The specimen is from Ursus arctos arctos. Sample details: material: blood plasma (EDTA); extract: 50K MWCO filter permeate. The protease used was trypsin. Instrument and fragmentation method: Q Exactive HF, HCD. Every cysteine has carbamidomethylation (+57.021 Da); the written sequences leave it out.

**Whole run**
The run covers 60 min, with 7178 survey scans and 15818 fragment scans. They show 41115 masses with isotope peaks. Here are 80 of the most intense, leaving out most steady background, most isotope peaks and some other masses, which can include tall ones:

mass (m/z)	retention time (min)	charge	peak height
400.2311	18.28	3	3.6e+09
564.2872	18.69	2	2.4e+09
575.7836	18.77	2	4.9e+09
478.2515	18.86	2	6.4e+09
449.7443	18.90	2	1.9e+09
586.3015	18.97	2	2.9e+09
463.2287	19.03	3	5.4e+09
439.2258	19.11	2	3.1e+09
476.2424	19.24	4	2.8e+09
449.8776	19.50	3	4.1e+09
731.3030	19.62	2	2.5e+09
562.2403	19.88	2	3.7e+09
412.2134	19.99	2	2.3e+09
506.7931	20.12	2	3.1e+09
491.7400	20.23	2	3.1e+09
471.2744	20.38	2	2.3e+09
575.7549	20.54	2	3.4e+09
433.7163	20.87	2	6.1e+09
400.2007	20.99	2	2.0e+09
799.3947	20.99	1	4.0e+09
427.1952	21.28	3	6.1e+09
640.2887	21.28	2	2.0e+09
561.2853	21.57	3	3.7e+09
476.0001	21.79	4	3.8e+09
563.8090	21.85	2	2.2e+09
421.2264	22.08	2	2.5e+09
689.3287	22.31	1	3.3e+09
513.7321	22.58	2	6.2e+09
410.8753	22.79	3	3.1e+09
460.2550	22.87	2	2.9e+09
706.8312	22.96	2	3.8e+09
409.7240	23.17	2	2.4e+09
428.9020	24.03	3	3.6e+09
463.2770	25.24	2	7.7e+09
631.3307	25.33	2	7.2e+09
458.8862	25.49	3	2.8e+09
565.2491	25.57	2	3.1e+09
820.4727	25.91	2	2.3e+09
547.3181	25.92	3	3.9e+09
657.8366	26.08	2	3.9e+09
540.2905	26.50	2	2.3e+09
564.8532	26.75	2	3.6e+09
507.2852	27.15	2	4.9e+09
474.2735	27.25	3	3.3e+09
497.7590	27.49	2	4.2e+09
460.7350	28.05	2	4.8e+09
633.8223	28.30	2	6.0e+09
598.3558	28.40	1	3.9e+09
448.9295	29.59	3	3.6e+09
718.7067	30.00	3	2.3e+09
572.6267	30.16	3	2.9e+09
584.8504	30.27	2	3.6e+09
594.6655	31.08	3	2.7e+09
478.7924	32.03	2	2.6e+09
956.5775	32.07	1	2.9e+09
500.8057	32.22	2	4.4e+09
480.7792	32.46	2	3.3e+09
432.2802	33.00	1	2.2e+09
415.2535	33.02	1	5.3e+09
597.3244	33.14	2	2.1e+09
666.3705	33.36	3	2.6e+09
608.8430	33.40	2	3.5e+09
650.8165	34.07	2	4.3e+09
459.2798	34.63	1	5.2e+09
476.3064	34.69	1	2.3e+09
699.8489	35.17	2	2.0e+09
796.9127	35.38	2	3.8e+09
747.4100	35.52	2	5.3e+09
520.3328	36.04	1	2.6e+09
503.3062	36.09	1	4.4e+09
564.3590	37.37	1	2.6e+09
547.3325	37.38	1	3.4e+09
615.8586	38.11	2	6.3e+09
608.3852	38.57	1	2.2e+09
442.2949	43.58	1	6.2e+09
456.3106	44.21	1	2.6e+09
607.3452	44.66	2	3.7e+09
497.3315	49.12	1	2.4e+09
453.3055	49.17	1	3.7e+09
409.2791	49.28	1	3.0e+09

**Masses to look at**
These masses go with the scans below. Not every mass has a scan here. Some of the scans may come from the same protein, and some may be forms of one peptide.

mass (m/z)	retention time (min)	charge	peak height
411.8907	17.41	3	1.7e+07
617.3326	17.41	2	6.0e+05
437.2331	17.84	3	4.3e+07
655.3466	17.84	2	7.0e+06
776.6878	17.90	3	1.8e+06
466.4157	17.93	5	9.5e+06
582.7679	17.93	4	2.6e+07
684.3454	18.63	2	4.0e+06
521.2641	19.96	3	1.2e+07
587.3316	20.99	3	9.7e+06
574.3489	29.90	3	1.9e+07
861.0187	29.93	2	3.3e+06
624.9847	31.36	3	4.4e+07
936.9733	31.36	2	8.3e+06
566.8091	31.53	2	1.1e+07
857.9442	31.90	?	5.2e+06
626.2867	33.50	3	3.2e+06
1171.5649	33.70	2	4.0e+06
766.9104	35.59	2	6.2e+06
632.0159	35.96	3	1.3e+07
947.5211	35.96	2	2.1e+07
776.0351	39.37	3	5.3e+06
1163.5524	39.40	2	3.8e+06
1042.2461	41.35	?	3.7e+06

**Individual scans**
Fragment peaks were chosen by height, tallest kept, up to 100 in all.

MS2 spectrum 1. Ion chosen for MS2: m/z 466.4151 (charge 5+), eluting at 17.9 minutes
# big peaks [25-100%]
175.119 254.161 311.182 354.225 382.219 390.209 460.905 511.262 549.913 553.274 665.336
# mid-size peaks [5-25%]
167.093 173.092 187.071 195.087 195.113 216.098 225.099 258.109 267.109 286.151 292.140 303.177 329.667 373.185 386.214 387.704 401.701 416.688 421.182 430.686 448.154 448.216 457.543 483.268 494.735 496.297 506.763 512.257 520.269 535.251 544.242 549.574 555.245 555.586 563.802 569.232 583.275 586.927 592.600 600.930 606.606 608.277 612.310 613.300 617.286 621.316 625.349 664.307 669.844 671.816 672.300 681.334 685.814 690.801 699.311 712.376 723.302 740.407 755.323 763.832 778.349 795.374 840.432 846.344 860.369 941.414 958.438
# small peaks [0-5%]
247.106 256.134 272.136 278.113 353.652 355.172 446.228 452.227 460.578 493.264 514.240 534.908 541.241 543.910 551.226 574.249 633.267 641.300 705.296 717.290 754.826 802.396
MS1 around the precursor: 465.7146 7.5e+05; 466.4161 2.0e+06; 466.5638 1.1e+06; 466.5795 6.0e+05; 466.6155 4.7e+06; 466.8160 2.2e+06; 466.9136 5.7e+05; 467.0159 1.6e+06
ID: RPGAEPGHEGSTGHYNQYSQR
ID confidence: 99%
Could also be: none in contention
Assignments:
int(GH-CO): 167.09
y1: 175.12
int(EG): 187.07
int(GH): 195.09
int(SQ): 216.10
b2: 254.16
b5++: 256.13
int(GAE): 258.11
int(HE): 267.11
int(YN): 278.11
y2-NH3: 286.15
int(PGH): 292.14
y2: 303.18
b3: 311.18
a4: 354.23
y3-NH3: 373.19
b4: 382.22
y3: 390.21
b8++: 401.70
int(EPGH): 421.18
b14+++: 457.54
a5: 483.27
b10++: 494.74
b5: 511.26
b16+++: 549.91
y4: 553.27
y14+++: 555.25
int(YNQY): 569.23
y15+++: 574.25
b17+++: 592.60
y16+++: 606.61
b13-H2O++: 608.28
b13++: 617.29
y5-NH3: 664.31
b7: 665.34
y5: 681.33
b14++: 685.81
y12-NH3++: 690.80
y12++: 699.31
y13-H2O++: 754.83
y13-NH3++: 755.32
y13++: 763.83
y6-NH3: 778.35
y6: 795.37
b8: 802.40
y7-NH3: 941.41
y7: 958.44

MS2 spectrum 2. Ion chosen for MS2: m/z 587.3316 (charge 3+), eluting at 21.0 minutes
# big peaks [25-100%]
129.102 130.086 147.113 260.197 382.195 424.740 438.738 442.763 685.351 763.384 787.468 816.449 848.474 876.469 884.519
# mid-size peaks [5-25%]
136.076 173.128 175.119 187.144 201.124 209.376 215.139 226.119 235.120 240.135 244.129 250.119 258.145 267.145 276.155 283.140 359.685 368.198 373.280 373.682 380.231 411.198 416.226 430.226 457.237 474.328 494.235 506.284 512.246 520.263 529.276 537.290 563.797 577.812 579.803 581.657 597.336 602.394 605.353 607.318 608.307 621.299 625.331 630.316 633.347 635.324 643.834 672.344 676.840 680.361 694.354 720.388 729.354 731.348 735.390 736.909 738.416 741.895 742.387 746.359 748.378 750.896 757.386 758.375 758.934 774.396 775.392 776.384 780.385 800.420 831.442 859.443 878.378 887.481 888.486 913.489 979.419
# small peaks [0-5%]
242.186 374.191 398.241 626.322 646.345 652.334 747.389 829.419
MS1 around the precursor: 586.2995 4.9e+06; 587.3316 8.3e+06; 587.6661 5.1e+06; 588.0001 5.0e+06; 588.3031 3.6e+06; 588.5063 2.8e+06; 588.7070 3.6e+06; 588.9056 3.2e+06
ID: KDERPHLPGQQTILK
ID confidence: 99%
Could also be: none in contention
Assignments:
y1-H2O: 129.10
y1-NH3: 130.09
y1: 147.11
y3++: 187.14
int(TI): 215.14
b2-H2O: 226.12
int(PH): 235.12
y2-H2O: 242.19
b2: 244.13
y2: 260.20
int(PGQ): 283.14
y3: 373.28
b6-NH3++: 373.68
b6++: 382.20
int(PGQQ): 411.20
b7-NH3++: 430.23
b7++: 438.74
y8++: 442.76
y4: 474.33
b4-NH3: 512.25
int(ERPH): 520.26
b4: 529.28
b10++: 579.80
prec-NH3+++: 581.66
int(PGQQTI): 625.33
b5: 626.32
b11-NH3++: 635.32
b11++: 643.83
b12-H2O++: 685.35
b12++: 694.35
a6: 735.39
b13-H2O++: 741.90
b13-NH3++: 742.39
b6-NH3: 746.36
b13++: 750.90
y13++: 758.93
b6: 763.38
y7: 787.47
y14++: 816.45
a7: 848.47
b7-NH3: 859.44
b7: 876.47
y8: 884.52

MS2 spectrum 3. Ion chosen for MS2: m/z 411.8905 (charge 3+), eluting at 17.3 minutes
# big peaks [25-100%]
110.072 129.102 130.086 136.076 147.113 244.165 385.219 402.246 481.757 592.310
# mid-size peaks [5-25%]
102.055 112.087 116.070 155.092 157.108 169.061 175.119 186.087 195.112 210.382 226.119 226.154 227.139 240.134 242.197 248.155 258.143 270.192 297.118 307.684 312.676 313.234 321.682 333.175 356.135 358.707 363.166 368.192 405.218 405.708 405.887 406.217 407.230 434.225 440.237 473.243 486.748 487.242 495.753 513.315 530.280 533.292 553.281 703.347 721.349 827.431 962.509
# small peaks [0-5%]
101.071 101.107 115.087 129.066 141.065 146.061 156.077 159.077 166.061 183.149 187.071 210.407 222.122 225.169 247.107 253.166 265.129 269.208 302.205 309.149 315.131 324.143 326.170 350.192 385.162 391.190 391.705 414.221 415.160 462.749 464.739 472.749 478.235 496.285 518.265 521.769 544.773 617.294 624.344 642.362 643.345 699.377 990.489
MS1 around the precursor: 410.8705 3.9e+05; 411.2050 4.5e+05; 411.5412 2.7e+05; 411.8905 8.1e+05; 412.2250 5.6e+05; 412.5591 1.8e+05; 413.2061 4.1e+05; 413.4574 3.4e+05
ID: RLDKEGQYPK
ID confidence: 99%
Could also be: none in contention
Assignments:
immonium Q: 101.07
immonium K: 101.11
immonium E: 102.06
immonium R-NH3: 112.09
y1-H2O: 129.10
y1-NH3: 130.09
immonium Y: 136.08
y1: 147.11
int(EG-CO): 159.08
int(EG-H2O): 169.06
int(GQ): 186.09
int(EG): 187.07
y2-H2O: 226.15
y2-NH3: 227.14
int(KE-H2O): 240.13
a2: 242.20
y2: 244.17
b4-H2O++: 248.16
b2-NH3: 253.17
int(KE): 258.14
b2: 270.19
int(EGQ-H2O): 297.12
b5-H2O++: 312.68
int(EGQ): 315.13
b5++: 321.68
b6++: 350.19
b3-NH3: 368.19
b3: 385.22
b7-H2O++: 405.22
b7-NH3++: 405.71
prec-H2O+++: 405.89
prec-NH3+++: 406.22
y3: 407.23
b7++: 414.22
b8-H2O++: 486.75
b8-NH3++: 487.24
b8++: 495.75
b4-NH3: 496.29
b4: 513.32
y4-NH3: 518.27
y9-H2O++: 530.28
y5: 592.31
b5-H2O: 624.34
b5: 642.36
b6: 699.38
y6-H2O: 703.35
y6: 721.35
b7: 827.43
a8: 962.51
b8: 990.49

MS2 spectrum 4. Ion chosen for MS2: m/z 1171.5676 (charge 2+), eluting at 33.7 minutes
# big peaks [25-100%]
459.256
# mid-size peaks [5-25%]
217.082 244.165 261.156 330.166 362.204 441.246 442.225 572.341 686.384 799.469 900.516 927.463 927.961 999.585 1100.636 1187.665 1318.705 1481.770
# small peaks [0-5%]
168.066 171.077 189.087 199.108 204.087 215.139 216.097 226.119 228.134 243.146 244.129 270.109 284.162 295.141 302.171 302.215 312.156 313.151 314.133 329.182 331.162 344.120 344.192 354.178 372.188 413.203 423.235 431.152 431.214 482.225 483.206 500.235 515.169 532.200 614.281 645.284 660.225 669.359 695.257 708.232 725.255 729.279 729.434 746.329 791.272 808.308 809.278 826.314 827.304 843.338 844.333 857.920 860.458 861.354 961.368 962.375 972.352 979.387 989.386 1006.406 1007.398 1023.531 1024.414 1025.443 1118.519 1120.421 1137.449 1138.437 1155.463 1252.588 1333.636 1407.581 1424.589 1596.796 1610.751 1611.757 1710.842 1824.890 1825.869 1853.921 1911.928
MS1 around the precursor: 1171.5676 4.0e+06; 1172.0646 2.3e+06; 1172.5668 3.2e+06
ID: TDLTSNNDYMSTVTINIPTNK
ID confidence: 99%
Could also be: none in contention
Assignments:
a2: 189.09
int(PT): 199.11
int(LT): 215.14
int(TN): 216.10
b2: 217.08
int(IN): 228.13
y2-H2O: 243.15
y2-NH3: 244.13
y2: 261.16
int(PTN-H2O): 295.14
a3: 302.17
b3-H2O: 312.16
int(PTN): 313.15
int(TIN): 329.18
b3: 330.17
int(NND): 344.12
y3-H2O: 344.19
y3: 362.20
b4-H2O: 413.20
int(SNND): 431.15
b4: 431.21
y4-H2O: 441.25
y4: 459.26
b5-H2O: 500.24
y5: 572.34
b6-H2O: 614.28
y6-NH3: 669.36
y6: 686.38
b7: 746.33
y7: 799.47
b8-NH3: 844.33
b8: 861.35
y8: 900.52
y9: 999.59
b9-H2O: 1006.41
b9-NH3: 1007.40
b9: 1024.41
y10: 1100.64
b10-H2O: 1137.45
b10-NH3: 1138.44
b10: 1155.46
y11: 1187.67
y12: 1318.71
b13-H2O: 1424.59
y13: 1481.77
y14: 1596.80
y15: 1710.84
y16: 1824.89
y17: 1911.93

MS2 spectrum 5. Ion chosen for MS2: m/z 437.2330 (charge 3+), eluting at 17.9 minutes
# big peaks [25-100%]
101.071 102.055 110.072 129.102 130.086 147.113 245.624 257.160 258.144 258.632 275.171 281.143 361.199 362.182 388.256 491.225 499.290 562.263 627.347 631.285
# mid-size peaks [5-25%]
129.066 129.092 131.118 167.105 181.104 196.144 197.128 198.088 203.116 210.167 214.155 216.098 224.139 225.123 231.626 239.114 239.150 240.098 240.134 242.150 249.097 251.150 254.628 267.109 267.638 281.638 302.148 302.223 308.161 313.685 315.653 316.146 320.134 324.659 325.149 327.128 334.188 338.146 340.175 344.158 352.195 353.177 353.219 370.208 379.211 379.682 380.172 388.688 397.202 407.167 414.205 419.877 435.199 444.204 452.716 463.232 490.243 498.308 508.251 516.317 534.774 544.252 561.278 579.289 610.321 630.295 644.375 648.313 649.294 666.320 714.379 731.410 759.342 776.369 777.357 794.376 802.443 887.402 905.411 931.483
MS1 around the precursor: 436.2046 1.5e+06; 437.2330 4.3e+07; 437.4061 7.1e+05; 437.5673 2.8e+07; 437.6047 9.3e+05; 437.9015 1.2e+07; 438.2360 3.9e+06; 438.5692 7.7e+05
ID: QLHEASQQLQK
ID confidence: 99%
Could also be: none in contention
Assignments:
a1: 101.07
immonium E: 102.06
immonium H: 110.07
y1-H2O: 129.10
y1-NH3: 130.09
y1: 147.11
b3-H2O++: 181.10
int(SQ-H2O): 198.09
a2: 214.16
int(SQ): 216.10
b2-H2O: 224.14
b2-NH3: 225.12
int(HE-CO): 239.11
b2: 242.15
b4-H2O++: 245.62
int(HE-H2O): 249.10
int(LH): 251.15
b4++: 254.63
y2-H2O: 257.16
y2-NH3: 258.14
int(HE): 267.11
y2: 275.17
b5-H2O++: 281.14
b5-NH3++: 281.64
int(HEA-H2O): 320.13
b6-H2O++: 324.66
b6-NH3++: 325.15
int(HEA): 338.15
int(SQQ): 344.16
b3-H2O: 361.20
b3-NH3: 362.18
int(QQL): 370.21
b3: 379.21
y3: 388.26
b7-H2O++: 388.69
b8-H2O++: 452.72
b4-H2O: 490.24
b4-NH3: 491.23
y4-NH3: 499.29
b4: 508.25
y4: 516.32
y9++: 534.77
b5-H2O: 561.28
b5-NH3: 562.26
b5: 579.29
y5-NH3: 627.35
y5: 644.38
b6-H2O: 648.31
b6-NH3: 649.29
b6: 666.32
y6-NH3: 714.38
y6: 731.41
b7-H2O: 776.37
b7-NH3: 777.36
b7: 794.38
y7: 802.44
b8-NH3: 905.41
y8: 931.48

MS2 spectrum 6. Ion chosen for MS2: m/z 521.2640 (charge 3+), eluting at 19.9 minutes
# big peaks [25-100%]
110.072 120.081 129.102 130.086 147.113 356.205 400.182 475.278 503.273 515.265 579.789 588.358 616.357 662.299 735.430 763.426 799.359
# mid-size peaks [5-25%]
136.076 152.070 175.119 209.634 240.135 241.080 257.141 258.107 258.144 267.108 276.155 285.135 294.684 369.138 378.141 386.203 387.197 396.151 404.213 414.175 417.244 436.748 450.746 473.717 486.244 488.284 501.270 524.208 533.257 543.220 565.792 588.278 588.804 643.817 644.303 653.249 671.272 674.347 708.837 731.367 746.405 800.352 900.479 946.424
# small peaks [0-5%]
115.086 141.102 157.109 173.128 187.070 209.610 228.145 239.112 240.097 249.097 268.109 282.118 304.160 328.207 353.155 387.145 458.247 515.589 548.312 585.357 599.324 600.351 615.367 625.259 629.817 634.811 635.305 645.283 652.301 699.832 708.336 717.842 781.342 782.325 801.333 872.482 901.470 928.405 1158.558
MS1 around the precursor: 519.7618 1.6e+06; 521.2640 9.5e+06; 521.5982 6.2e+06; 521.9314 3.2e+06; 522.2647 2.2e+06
ID: RAQFIFHEEQEK
ID confidence: 99%
Could also be: none in contention
Assignments:
immonium H: 110.07
immonium F: 120.08
y1-H2O: 129.10
y1-NH3: 130.09
y1: 147.11
b2: 228.15
int(HE-CO): 239.11
int(EQ-H2O): 240.10
int(HE-H2O): 249.10
int(FH-CO): 257.14
int(EQ): 258.11
y2-H2O: 258.14
int(HE): 267.11
y2: 276.16
int(FH): 285.14
a3: 328.21
b3: 356.21
int(HEE-H2O): 378.14
y3-H2O: 386.20
int(HEE): 396.15
y6++: 400.18
y3: 404.21
int(FHE): 414.18
b7++: 450.75
y7++: 473.72
a4: 475.28
b4-NH3: 486.24
b4: 503.27
b8++: 515.27
prec-NH3+++: 515.59
int(HEEQ): 524.21
y4: 533.26
int(FHEE): 543.22
b9++: 579.79
a5: 588.36
b5-NH3: 599.32
b5: 616.36
b10-H2O++: 634.81
b10-NH3++: 635.31
b10++: 643.82
y5: 662.30
b11-NH3++: 699.83
b11++: 708.34
b11++ isotope: 708.84
a6: 735.43
b6-NH3: 746.41
b6: 763.43
y6-H2O: 781.34
y6-NH3: 782.33
y6: 799.36
b7: 900.48
y7-H2O: 928.41
y7: 946.42
b9: 1158.56

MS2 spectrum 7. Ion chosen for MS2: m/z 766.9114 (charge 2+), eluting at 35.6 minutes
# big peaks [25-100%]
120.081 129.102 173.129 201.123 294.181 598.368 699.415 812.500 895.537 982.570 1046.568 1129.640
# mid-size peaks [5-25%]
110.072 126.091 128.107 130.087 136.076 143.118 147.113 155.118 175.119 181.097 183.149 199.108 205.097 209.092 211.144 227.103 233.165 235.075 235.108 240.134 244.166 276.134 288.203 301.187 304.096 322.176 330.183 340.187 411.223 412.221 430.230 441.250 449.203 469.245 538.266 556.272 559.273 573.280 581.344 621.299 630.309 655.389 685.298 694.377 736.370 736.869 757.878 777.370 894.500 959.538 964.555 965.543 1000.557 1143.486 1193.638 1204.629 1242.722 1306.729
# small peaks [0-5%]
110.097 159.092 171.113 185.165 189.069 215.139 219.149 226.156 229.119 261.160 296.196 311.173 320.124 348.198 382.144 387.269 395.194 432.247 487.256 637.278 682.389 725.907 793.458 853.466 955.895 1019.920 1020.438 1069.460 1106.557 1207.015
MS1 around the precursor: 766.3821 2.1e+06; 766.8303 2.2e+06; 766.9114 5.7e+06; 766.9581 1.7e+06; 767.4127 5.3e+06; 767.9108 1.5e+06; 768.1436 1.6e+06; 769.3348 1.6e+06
ID: EPLFSM(+15.99)ITPNVLR
ID confidence: 99%
Could also be: none in contention
Assignments:
immonium F: 120.08
y1: 175.12
a2: 199.11
b2-H2O: 209.09
b2: 227.10
y2: 288.20
int(PNV): 311.17
b3-H2O: 322.18
b3: 340.19
int(FSM(+15.99)): 382.14
y3: 387.27
int(TPNV): 412.22
b4-H2O: 469.25
b4: 487.26
b5-H2O: 556.27
y5-NH3: 581.34
y5: 598.37
y6-NH3: 682.39
y6: 699.42
y7: 812.50
y8-CH4SO: 895.54
y8: 959.54
y9-CH4SO: 982.57
y9: 1046.57
y10-CH4SO: 1129.64
y10: 1193.64
y11-CH4SO: 1242.72
y11: 1306.73

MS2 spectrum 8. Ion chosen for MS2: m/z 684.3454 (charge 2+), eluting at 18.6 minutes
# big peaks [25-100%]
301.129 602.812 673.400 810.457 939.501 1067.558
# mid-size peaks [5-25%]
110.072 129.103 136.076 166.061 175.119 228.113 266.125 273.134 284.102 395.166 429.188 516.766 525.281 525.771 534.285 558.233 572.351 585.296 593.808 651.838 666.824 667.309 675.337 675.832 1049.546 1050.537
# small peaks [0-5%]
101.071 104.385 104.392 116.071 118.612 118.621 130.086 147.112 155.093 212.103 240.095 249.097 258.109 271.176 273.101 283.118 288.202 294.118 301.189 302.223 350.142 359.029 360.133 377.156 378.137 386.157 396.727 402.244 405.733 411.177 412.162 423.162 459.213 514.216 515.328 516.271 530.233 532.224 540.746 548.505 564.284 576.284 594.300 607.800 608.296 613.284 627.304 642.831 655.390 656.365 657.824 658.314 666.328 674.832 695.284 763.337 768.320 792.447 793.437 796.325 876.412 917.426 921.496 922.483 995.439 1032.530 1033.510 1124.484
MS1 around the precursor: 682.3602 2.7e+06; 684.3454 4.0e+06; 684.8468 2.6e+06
ID: YHQEHTGLNLR
ID confidence: 99%
Could also be: none in contention
Assignments:
immonium Q: 101.07
immonium H: 110.07
immonium Y: 136.08
y1: 175.12
int(QE): 258.11
int(HQ): 266.13
y2-NH3: 271.18
a2: 273.13
b2-H2O: 283.12
y2: 288.20
b2: 301.13
int(HQE-H2O): 377.16
int(HQE): 395.17
y7-H2O++: 396.73
y3: 402.24
y7++: 405.73
b3-H2O: 411.18
b3-NH3: 412.16
b3: 429.19
y4: 515.33
y9-H2O++: 525.28
y9-NH3++: 525.77
a4: 530.23
int(HQEH): 532.22
y9++: 534.29
b9++: 540.75
b4: 558.23
y5: 572.35
y10-H2O++: 593.81
y10-NH3++: 594.30
y10++: 602.81
y6-H2O: 655.39
y6-NH3: 656.37
y6: 673.40
prec-H2O++: 675.34
prec-NH3++: 675.83
b5: 695.28
y7-H2O: 792.45
y7-NH3: 793.44
y7: 810.46
y8-H2O: 921.50
y8-NH3: 922.48
y8: 939.50
y9-H2O: 1049.55
y9-NH3: 1050.54
y9: 1067.56

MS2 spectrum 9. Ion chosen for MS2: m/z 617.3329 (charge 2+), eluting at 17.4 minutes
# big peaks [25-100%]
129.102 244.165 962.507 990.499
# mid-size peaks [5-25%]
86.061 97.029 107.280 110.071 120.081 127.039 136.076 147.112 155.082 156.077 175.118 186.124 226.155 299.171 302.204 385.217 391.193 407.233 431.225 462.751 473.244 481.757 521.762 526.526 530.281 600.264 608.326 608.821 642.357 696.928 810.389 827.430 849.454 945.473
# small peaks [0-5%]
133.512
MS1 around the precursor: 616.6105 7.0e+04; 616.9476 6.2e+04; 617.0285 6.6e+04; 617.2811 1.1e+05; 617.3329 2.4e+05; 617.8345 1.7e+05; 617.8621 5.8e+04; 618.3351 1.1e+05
Same neutral mass as scan 3, at another charge and at about the same time. Shared peaks include that scan's b3, b5, b7, b8, y1, y2 and y3.
ID: RLDKEGQYPK
ID confidence: 99%
Could also be: none in contention
Assignments:
y1-H2O: 129.10
immonium Y: 136.08
y1: 147.11
y2-H2O: 226.16
y2: 244.17
b3: 385.22
y3: 407.23
y9-H2O++: 530.28
prec-H2O++: 608.33
prec-NH3++: 608.82
b5: 642.36
b7: 827.43
y7: 849.45
a8: 962.51
b8: 990.50

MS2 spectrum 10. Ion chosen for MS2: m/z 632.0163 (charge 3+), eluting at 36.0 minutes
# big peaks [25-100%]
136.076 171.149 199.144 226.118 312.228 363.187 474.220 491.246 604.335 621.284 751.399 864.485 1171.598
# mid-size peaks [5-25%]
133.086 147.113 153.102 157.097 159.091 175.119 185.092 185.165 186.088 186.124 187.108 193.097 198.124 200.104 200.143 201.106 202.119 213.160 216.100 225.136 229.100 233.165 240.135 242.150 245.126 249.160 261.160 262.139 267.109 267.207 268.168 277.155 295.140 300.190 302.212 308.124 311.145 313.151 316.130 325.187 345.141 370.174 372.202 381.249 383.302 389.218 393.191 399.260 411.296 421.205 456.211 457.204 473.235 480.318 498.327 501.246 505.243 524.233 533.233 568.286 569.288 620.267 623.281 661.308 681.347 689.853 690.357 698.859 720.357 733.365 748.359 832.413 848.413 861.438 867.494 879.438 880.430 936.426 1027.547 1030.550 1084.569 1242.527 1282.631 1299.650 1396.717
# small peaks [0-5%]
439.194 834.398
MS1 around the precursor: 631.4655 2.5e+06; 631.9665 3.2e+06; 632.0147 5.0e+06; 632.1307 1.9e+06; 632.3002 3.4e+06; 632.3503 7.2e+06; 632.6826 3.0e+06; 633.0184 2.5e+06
ID: VVLVSPQSGYLFIQTDK
ID confidence: 99%
Could also be: none in contention
Assignments:
immonium Y: 136.08
y1: 147.11
int(SP-CO): 157.10
a2: 171.15
int(SP): 185.09
int(VL-CO): 185.17
int(VS): 187.11
int(PQ-CO): 198.12
b2: 199.14
int(VL): 213.16
int(QS): 216.10
int(PQ): 226.12
int(LF-CO): 233.17
int(IQ): 242.15
int(YL-CO): 249.16
int(LF): 261.16
y2: 262.14
int(YL): 277.16
int(SPQ-H2O): 295.14
int(LVS): 300.19
int(SGY): 308.12
b3: 312.23
int(SPQ): 313.15
int(QTD): 345.14
y3: 363.19
int(PQSG): 370.17
a4: 383.30
int(FIQ): 389.22
int(VLVS): 399.26
b4: 411.30
int(SGYL): 421.21
y4-H2O: 473.24
y4-NH3: 474.22
b5-H2O: 480.32
y4: 491.25
b5: 498.33
int(PQSGY): 533.23
y5: 604.34
y12-H2O++: 689.85
y12-H2O++ isotope: 690.36
y12++: 698.86
y13-H2O++: 733.37
y6: 751.40
y7: 864.49
b9: 867.49
y8: 1027.55
b10: 1030.55
y9: 1084.57
y10: 1171.60
y11-NH3: 1282.63
y11: 1299.65
y12: 1396.72

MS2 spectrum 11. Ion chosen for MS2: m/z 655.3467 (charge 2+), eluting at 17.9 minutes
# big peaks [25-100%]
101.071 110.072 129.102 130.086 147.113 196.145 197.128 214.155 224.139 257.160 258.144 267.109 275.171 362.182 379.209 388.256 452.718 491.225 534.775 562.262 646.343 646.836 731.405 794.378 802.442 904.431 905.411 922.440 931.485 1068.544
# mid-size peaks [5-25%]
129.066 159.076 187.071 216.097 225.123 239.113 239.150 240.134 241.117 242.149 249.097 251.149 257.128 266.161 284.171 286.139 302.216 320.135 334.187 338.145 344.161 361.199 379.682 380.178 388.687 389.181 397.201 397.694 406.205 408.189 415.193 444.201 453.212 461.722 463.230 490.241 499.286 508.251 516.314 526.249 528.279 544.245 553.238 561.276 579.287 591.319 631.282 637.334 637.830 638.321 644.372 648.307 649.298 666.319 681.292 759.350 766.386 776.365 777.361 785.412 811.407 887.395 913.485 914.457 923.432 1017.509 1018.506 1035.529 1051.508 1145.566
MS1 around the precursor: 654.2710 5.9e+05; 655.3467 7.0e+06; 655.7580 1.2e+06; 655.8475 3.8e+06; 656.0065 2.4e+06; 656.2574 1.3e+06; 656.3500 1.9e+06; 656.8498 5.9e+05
Same neutral mass as scan 5, in a different charge state and at about the same time. Shared peaks include that scan's y2, y3, y4, y5, y6, y7, y8 and y9++.
ID: QLHEASQQLQK
ID confidence: 99%
Could also be: none in contention
Assignments:
a1: 101.07
immonium H: 110.07
y1-H2O: 129.10
y1-NH3: 130.09
y1: 147.11
int(AS): 159.08
a2: 214.16
int(SQ): 216.10
b2-H2O: 224.14
b2-NH3: 225.12
int(HE-CO): 239.11
b2: 242.15
int(HE-H2O): 249.10
int(LH): 251.15
y2-H2O: 257.16
y2-NH3: 258.14
int(HE): 267.11
y2: 275.17
int(HEA-H2O): 320.14
int(HEA): 338.15
b3-H2O: 361.20
b3-NH3: 362.18
b3: 379.21
y3: 388.26
b7-H2O++: 388.69
b7-NH3++: 389.18
b7++: 397.69
int(ASQQ): 415.19
b8-H2O++: 452.72
b8-NH3++: 453.21
b8++: 461.72
b4-H2O: 490.24
b4-NH3: 491.23
y4-NH3: 499.29
b4: 508.25
y4: 516.31
y9++: 534.78
b5-H2O: 561.28
b5-NH3: 562.26
b5: 579.29
y10++: 591.32
a6: 638.32
y5: 644.37
prec-H2O++: 646.34
prec-NH3++: 646.84
b6-H2O: 648.31
b6-NH3: 649.30
b6: 666.32
y6: 731.41
a7: 766.39
b7-H2O: 776.37
y7-NH3: 785.41
b7: 794.38
y7: 802.44
b8-H2O: 904.43
b8-NH3: 905.41
y8-NH3: 914.46
b8: 922.44
y8: 931.49
b9-H2O: 1017.51
b9-H2O isotope: 1018.51
b9: 1035.53
y9-NH3: 1051.51
y9: 1068.54
b10-H2O: 1145.57

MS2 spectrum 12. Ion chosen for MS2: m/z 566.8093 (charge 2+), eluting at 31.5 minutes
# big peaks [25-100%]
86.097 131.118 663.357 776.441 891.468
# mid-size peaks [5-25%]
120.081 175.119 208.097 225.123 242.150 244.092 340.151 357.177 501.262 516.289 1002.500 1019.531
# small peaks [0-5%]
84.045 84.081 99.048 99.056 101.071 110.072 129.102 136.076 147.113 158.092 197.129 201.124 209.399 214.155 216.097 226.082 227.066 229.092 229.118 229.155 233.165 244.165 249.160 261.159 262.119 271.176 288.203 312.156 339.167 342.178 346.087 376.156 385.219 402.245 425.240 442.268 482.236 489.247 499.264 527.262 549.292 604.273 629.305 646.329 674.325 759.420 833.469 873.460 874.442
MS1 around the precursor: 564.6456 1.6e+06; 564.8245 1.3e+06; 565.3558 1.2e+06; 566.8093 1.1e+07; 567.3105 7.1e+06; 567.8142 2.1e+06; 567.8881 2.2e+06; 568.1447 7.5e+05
ID: LQDIFNNLR
ID confidence: 99%
Could also be: none in contention
Assignments:
immonium Q-NH3: 84.05
immonium L/I: 86.10
immonium Q: 101.07
immonium F: 120.08
y1-NH3: 158.09
y1: 175.12
int(DI-CO): 201.12
a2: 214.16
int(QD-CO): 216.10
b2-NH3: 225.12
int(NN): 229.09
int(DI): 229.12
int(IF-CO): 233.17
b2: 242.15
int(QD): 244.09
int(IF): 261.16
int(FN): 262.12
y2-NH3: 271.18
y2: 288.20
b3-H2O: 339.17
b3-NH3: 340.15
int(NNL): 342.18
b3: 357.18
y3-NH3: 385.22
y3: 402.25
int(IFNN): 489.25
y4-NH3: 499.26
y8-H2O++: 501.26
y4: 516.29
y5-NH3: 646.33
y5: 663.36
y6-NH3: 759.42
y6: 776.44
y7-H2O: 873.46
y7-NH3: 874.44
y7: 891.47
y8-NH3: 1002.50
y8: 1019.53

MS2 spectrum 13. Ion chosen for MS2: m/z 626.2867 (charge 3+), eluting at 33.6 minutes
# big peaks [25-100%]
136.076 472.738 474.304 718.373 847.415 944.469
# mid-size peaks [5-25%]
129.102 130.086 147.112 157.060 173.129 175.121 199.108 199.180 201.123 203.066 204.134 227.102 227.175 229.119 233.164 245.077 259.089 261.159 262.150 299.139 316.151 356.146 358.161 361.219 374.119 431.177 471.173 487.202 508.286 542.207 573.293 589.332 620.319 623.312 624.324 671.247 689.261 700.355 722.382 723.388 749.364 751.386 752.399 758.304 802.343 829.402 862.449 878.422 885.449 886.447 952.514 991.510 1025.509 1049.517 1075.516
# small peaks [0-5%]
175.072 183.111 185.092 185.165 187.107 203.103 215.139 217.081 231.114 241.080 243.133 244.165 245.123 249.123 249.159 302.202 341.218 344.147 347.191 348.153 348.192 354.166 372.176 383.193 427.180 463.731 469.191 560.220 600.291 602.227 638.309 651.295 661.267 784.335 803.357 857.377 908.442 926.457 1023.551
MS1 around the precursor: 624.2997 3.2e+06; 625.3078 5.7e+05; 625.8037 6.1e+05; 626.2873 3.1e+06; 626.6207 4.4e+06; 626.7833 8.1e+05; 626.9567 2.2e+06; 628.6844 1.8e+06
ID: SDLDEEIMPEEDIVSR
ID confidence: 99%
Could also be: none in contention
Assignments:
a2: 175.07
y1: 175.12
int(VS): 187.11
int(PE-CO): 199.11
int(DL-CO): 201.12
b2: 203.07
int(EI-CO): 215.14
int(DE-CO): 217.08
int(PE): 227.10
int(DL): 229.12
int(EI): 243.13
int(DE): 245.08
y2-NH3: 245.12
y2: 262.15
b3: 316.15
int(DLD): 344.15
int(EEI-H2O): 354.17
int(PEE): 356.15
int(LDE): 358.16
y3: 361.22
int(EEI): 372.18
int(DEE): 374.12
b4: 431.18
y8-H2O++: 463.73
int(PEED): 471.17
y8++: 472.74
y4: 474.30
int(LDEE): 487.20
b5-H2O: 542.21
b5: 560.22
y5: 589.33
a6: 661.27
b6-H2O: 671.25
b6: 689.26
y6-H2O: 700.36
y6: 718.37
b7-H2O: 784.34
b7: 802.34
y7-H2O: 829.40
y7: 847.42
y8-H2O: 926.46
y8: 944.47
y9: 1075.52

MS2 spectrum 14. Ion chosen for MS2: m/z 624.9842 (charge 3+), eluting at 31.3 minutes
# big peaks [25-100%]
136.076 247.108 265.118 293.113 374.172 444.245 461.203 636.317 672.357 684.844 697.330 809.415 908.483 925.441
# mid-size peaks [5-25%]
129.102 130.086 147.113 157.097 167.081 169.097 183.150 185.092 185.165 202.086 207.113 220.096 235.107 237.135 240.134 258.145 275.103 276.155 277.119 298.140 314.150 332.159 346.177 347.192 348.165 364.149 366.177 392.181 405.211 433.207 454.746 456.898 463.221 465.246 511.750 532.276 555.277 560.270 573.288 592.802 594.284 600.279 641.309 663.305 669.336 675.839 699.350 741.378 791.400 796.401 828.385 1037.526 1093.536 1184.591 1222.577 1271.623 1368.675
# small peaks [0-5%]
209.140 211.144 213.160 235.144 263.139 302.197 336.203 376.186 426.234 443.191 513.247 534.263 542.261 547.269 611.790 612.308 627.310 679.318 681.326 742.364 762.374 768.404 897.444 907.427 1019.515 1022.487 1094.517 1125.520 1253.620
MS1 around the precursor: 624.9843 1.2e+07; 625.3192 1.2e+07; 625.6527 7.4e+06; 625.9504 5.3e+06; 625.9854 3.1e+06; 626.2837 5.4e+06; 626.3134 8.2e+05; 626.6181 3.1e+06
ID: EYVLPSFEVHVEPAEK
ID confidence: 99%
Could also be: none in contention
Assignments:
y1-H2O: 129.10
y1-NH3: 130.09
immonium Y: 136.08
y1: 147.11
int(PS-CO): 157.10
int(PS-H2O): 167.08
int(PA): 169.10
int(LP-CO): 183.15
int(PS): 185.09
int(VL-CO): 185.17
int(SF-CO): 207.11
int(VH-CO): 209.14
int(LP): 211.14
int(VL): 213.16
int(SF): 235.11
int(YV-CO): 235.14
int(VH): 237.14
y2-H2O: 258.15
int(YV): 263.14
a2: 265.12
b2-H2O: 275.10
y2: 276.16
int(FE): 277.12
b2: 293.11
int(EPA): 298.14
int(PSF-H2O): 314.15
int(PSF): 332.16
int(VHV): 336.20
y3: 347.19
int(EVH-H2O): 348.17
int(SFE): 364.15
int(EVH): 366.18
b3-H2O: 374.17
int(FEV): 376.19
b3: 392.18
y7++: 405.21
y4-H2O: 426.23
y4: 444.25
y8++: 454.75
int(PSFE): 461.20
int(SFEV): 463.22
int(EVHV): 465.25
int(FEVH): 513.25
y5-H2O: 555.28
int(PSFEV): 560.27
y5: 573.29
y10++: 592.80
y11-H2O++: 627.31
y11++: 636.32
y6: 672.36
y12-H2O++: 675.84
y12++: 684.84
int(PSFEVH): 697.33
y13++: 741.38
y7-H2O: 791.40
y7: 809.42
y8: 908.48
y9-H2O: 1019.52
y9: 1037.53
y10: 1184.59
y11-H2O: 1253.62
y11: 1271.62
y12: 1368.68

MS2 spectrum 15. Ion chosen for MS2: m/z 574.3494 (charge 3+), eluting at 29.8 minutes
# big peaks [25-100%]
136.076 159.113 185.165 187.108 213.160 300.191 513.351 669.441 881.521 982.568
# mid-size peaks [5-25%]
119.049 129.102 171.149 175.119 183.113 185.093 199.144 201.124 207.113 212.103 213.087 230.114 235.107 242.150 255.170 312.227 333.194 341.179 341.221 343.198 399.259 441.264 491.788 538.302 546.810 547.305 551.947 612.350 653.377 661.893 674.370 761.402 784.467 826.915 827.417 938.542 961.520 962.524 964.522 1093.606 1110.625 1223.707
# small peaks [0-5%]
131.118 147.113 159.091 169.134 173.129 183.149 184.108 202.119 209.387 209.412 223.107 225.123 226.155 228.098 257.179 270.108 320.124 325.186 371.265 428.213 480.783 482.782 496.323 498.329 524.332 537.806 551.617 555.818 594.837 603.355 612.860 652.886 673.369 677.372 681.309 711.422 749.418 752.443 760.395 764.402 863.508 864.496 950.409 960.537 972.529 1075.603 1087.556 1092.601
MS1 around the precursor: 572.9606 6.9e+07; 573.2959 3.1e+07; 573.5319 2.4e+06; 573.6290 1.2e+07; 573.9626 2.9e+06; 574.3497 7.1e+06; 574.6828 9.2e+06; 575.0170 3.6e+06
ID: SVIVVLQTPDGVPIKR
ID confidence: 99%
Could also be: none in contention
Assignments:
a2: 159.11
int(VV-CO): 171.15
y1: 175.12
int(PD-CO): 185.09
int(VI-CO): 185.17
b2: 187.11
int(VV): 199.14
int(QT-CO): 202.12
int(QT-H2O): 212.10
int(PD): 213.09
int(VI): 213.16
int(QT): 230.11
int(LQ): 242.15
y4++: 257.18
int(PDG): 270.11
b3: 300.19
int(VIV): 312.23
int(LQT-H2O): 325.19
int(VLQ): 341.22
int(LQT): 343.20
a4: 371.27
b4: 399.26
y8++: 441.26
y9-H2O++: 482.78
y9++: 491.79
y4-NH3: 496.32
b5: 498.33
y4: 513.35
y10-H2O++: 546.81
y10-NH3++: 547.31
y10++: 555.82
y11-H2O++: 603.36
y12-H2O++: 652.89
y12-NH3++: 653.38
y12++: 661.89
y6: 669.44
y13++: 711.42
y7: 784.47
y8-H2O: 863.51
y8-NH3: 864.50
y8: 881.52
y9: 982.57
b11-NH3: 1092.60
y10-NH3: 1093.61
y10: 1110.63
y11: 1223.71

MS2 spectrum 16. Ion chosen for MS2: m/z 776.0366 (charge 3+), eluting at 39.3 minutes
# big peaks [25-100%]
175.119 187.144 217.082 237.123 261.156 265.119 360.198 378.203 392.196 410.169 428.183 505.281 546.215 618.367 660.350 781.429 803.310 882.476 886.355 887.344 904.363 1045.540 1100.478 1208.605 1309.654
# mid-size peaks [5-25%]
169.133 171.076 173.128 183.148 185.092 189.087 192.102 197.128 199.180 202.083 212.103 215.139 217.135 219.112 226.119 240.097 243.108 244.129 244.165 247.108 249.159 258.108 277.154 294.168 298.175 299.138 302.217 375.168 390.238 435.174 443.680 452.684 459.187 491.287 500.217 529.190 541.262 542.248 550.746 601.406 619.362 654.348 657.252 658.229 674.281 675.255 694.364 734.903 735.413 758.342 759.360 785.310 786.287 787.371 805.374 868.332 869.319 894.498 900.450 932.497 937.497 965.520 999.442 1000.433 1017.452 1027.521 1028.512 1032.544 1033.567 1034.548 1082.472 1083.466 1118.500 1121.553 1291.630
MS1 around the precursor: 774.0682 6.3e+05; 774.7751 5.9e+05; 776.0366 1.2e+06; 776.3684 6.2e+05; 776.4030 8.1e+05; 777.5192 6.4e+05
ID: TDSNQEQTITYYTYLIMNK
ID confidence: 99%
Could also be: none in contention
Assignments:
int(TI-CO): 187.14
a2: 189.09
int(TI-H2O): 197.13
int(SN): 202.08
int(TI): 215.14
b2: 217.08
int(TY-CO): 237.12
int(QE-H2O): 240.10
int(NQ): 243.11
y2-NH3: 244.13
int(TY-H2O): 247.11
int(YL-CO): 249.16
int(QE): 258.11
y2: 261.16
int(TY): 265.12
int(YL): 277.15
y3-NH3: 375.17
int(ITY): 378.20
int(YLI): 390.24
y3: 392.20
int(TYY-H2O): 410.17
int(TYY): 428.18
int(SNQE): 459.19
int(TYLI): 491.29
y4: 505.28
b5-NH3: 529.19
b5: 546.22
y5: 618.37
b6-H2O: 657.25
b6-NH3: 658.23
b6: 675.26
y6: 781.43
b7-H2O: 785.31
b7-NH3: 786.29
b7: 803.31
y7: 882.48
b8-H2O: 886.36
b8-NH3: 887.34
b8: 904.36
b9-H2O: 999.44
b9-NH3: 1000.43
b9: 1017.45
y8-H2O: 1027.52
y8-NH3: 1028.51
y8: 1045.54
b10-H2O: 1100.48
b10: 1118.50
y9: 1208.61
y10-H2O: 1291.63
y10: 1309.65

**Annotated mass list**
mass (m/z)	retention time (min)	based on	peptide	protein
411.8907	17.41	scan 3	RLDKEGQYPK	Complement C3 (A0A8M1FPW0)
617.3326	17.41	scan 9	RLDKEGQYPK	Complement C3 (A0A8M1FPW0)
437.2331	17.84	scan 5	QLHEASQQLQK	APOB
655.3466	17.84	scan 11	QLHEASQQLQK	APOB
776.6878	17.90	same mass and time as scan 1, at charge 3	RPGAEPGHEGSTGHYNQYSQR	FN1
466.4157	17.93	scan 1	RPGAEPGHEGSTGHYNQYSQR	FN1
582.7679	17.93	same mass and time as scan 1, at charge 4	RPGAEPGHEGSTGHYNQYSQR	FN1
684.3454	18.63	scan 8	YHQEHTGLNLR	APOB
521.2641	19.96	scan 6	RAQFIFHEEQEK	Complement C3 (A0A8M1FPW0)
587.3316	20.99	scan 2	KDERPHLPGQQTILK	Complement C3 (A0A8M1FPW0)
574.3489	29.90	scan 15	SVIVVLQTPDGVPIKR	Complement C3 (A0A8M1FPW0)
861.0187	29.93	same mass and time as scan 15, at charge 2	SVIVVLQTPDGVPIKR	Complement C3 (A0A8M1FPW0)
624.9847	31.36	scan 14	EYVLPSFEVHVEPAEK	Complement C3 (A0A8M1FPW0)
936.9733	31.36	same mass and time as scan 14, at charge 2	EYVLPSFEVHVEPAEK	Complement C3 (A0A8M1FPW0)
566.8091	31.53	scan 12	LQDIFNNLR	APOB
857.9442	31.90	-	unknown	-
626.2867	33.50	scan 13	SDLDEEIMPEEDIVSR	Complement C3 (A0A8M1FPW0)
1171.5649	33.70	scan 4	TDLTSNNDYMSTVTINIPTNK	Complement C3 (A0A8M1FPW0)
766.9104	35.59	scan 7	EPLFSM(+15.99)ITPNVLR	Complement C3 (A0A8M1FPW0)
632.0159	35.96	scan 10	VVLVSPQSGYLFIQTDK	Complement C3 (A0A8M1FPW0)
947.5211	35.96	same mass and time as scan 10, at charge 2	VVLVSPQSGYLFIQTDK	Complement C3 (A0A8M1FPW0)
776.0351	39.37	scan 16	TDSNQEQTITYYTYLIMNK	Complement C3 (A0A8M1FPW0)
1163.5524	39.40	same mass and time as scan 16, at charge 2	TDSNQEQTITYYTYLIMNK	Complement C3 (A0A8M1FPW0)
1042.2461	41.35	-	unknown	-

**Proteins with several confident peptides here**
- Scans 2, 3, 4, 6, 7, 9, 10, 13, 14, 15 and 16: 10 peptides of Complement C3 (C3, A0A8M1FPW0, Ursus maritimus). These scans cover residues 24-36, 75-95, 120-136, 162-177, 226-241, 478-496, 569-583, 678-687, 709-720 and 750-765 of its 1663 residues.
- Scans 5, 8, 11 and 12: 3 peptides of Apolipoprotein B (APOB, A0A452SJS0, Ursus americanus). These scans cover residues 3952-3962, 4155-4163 and 4237-4247 of its 4436 residues.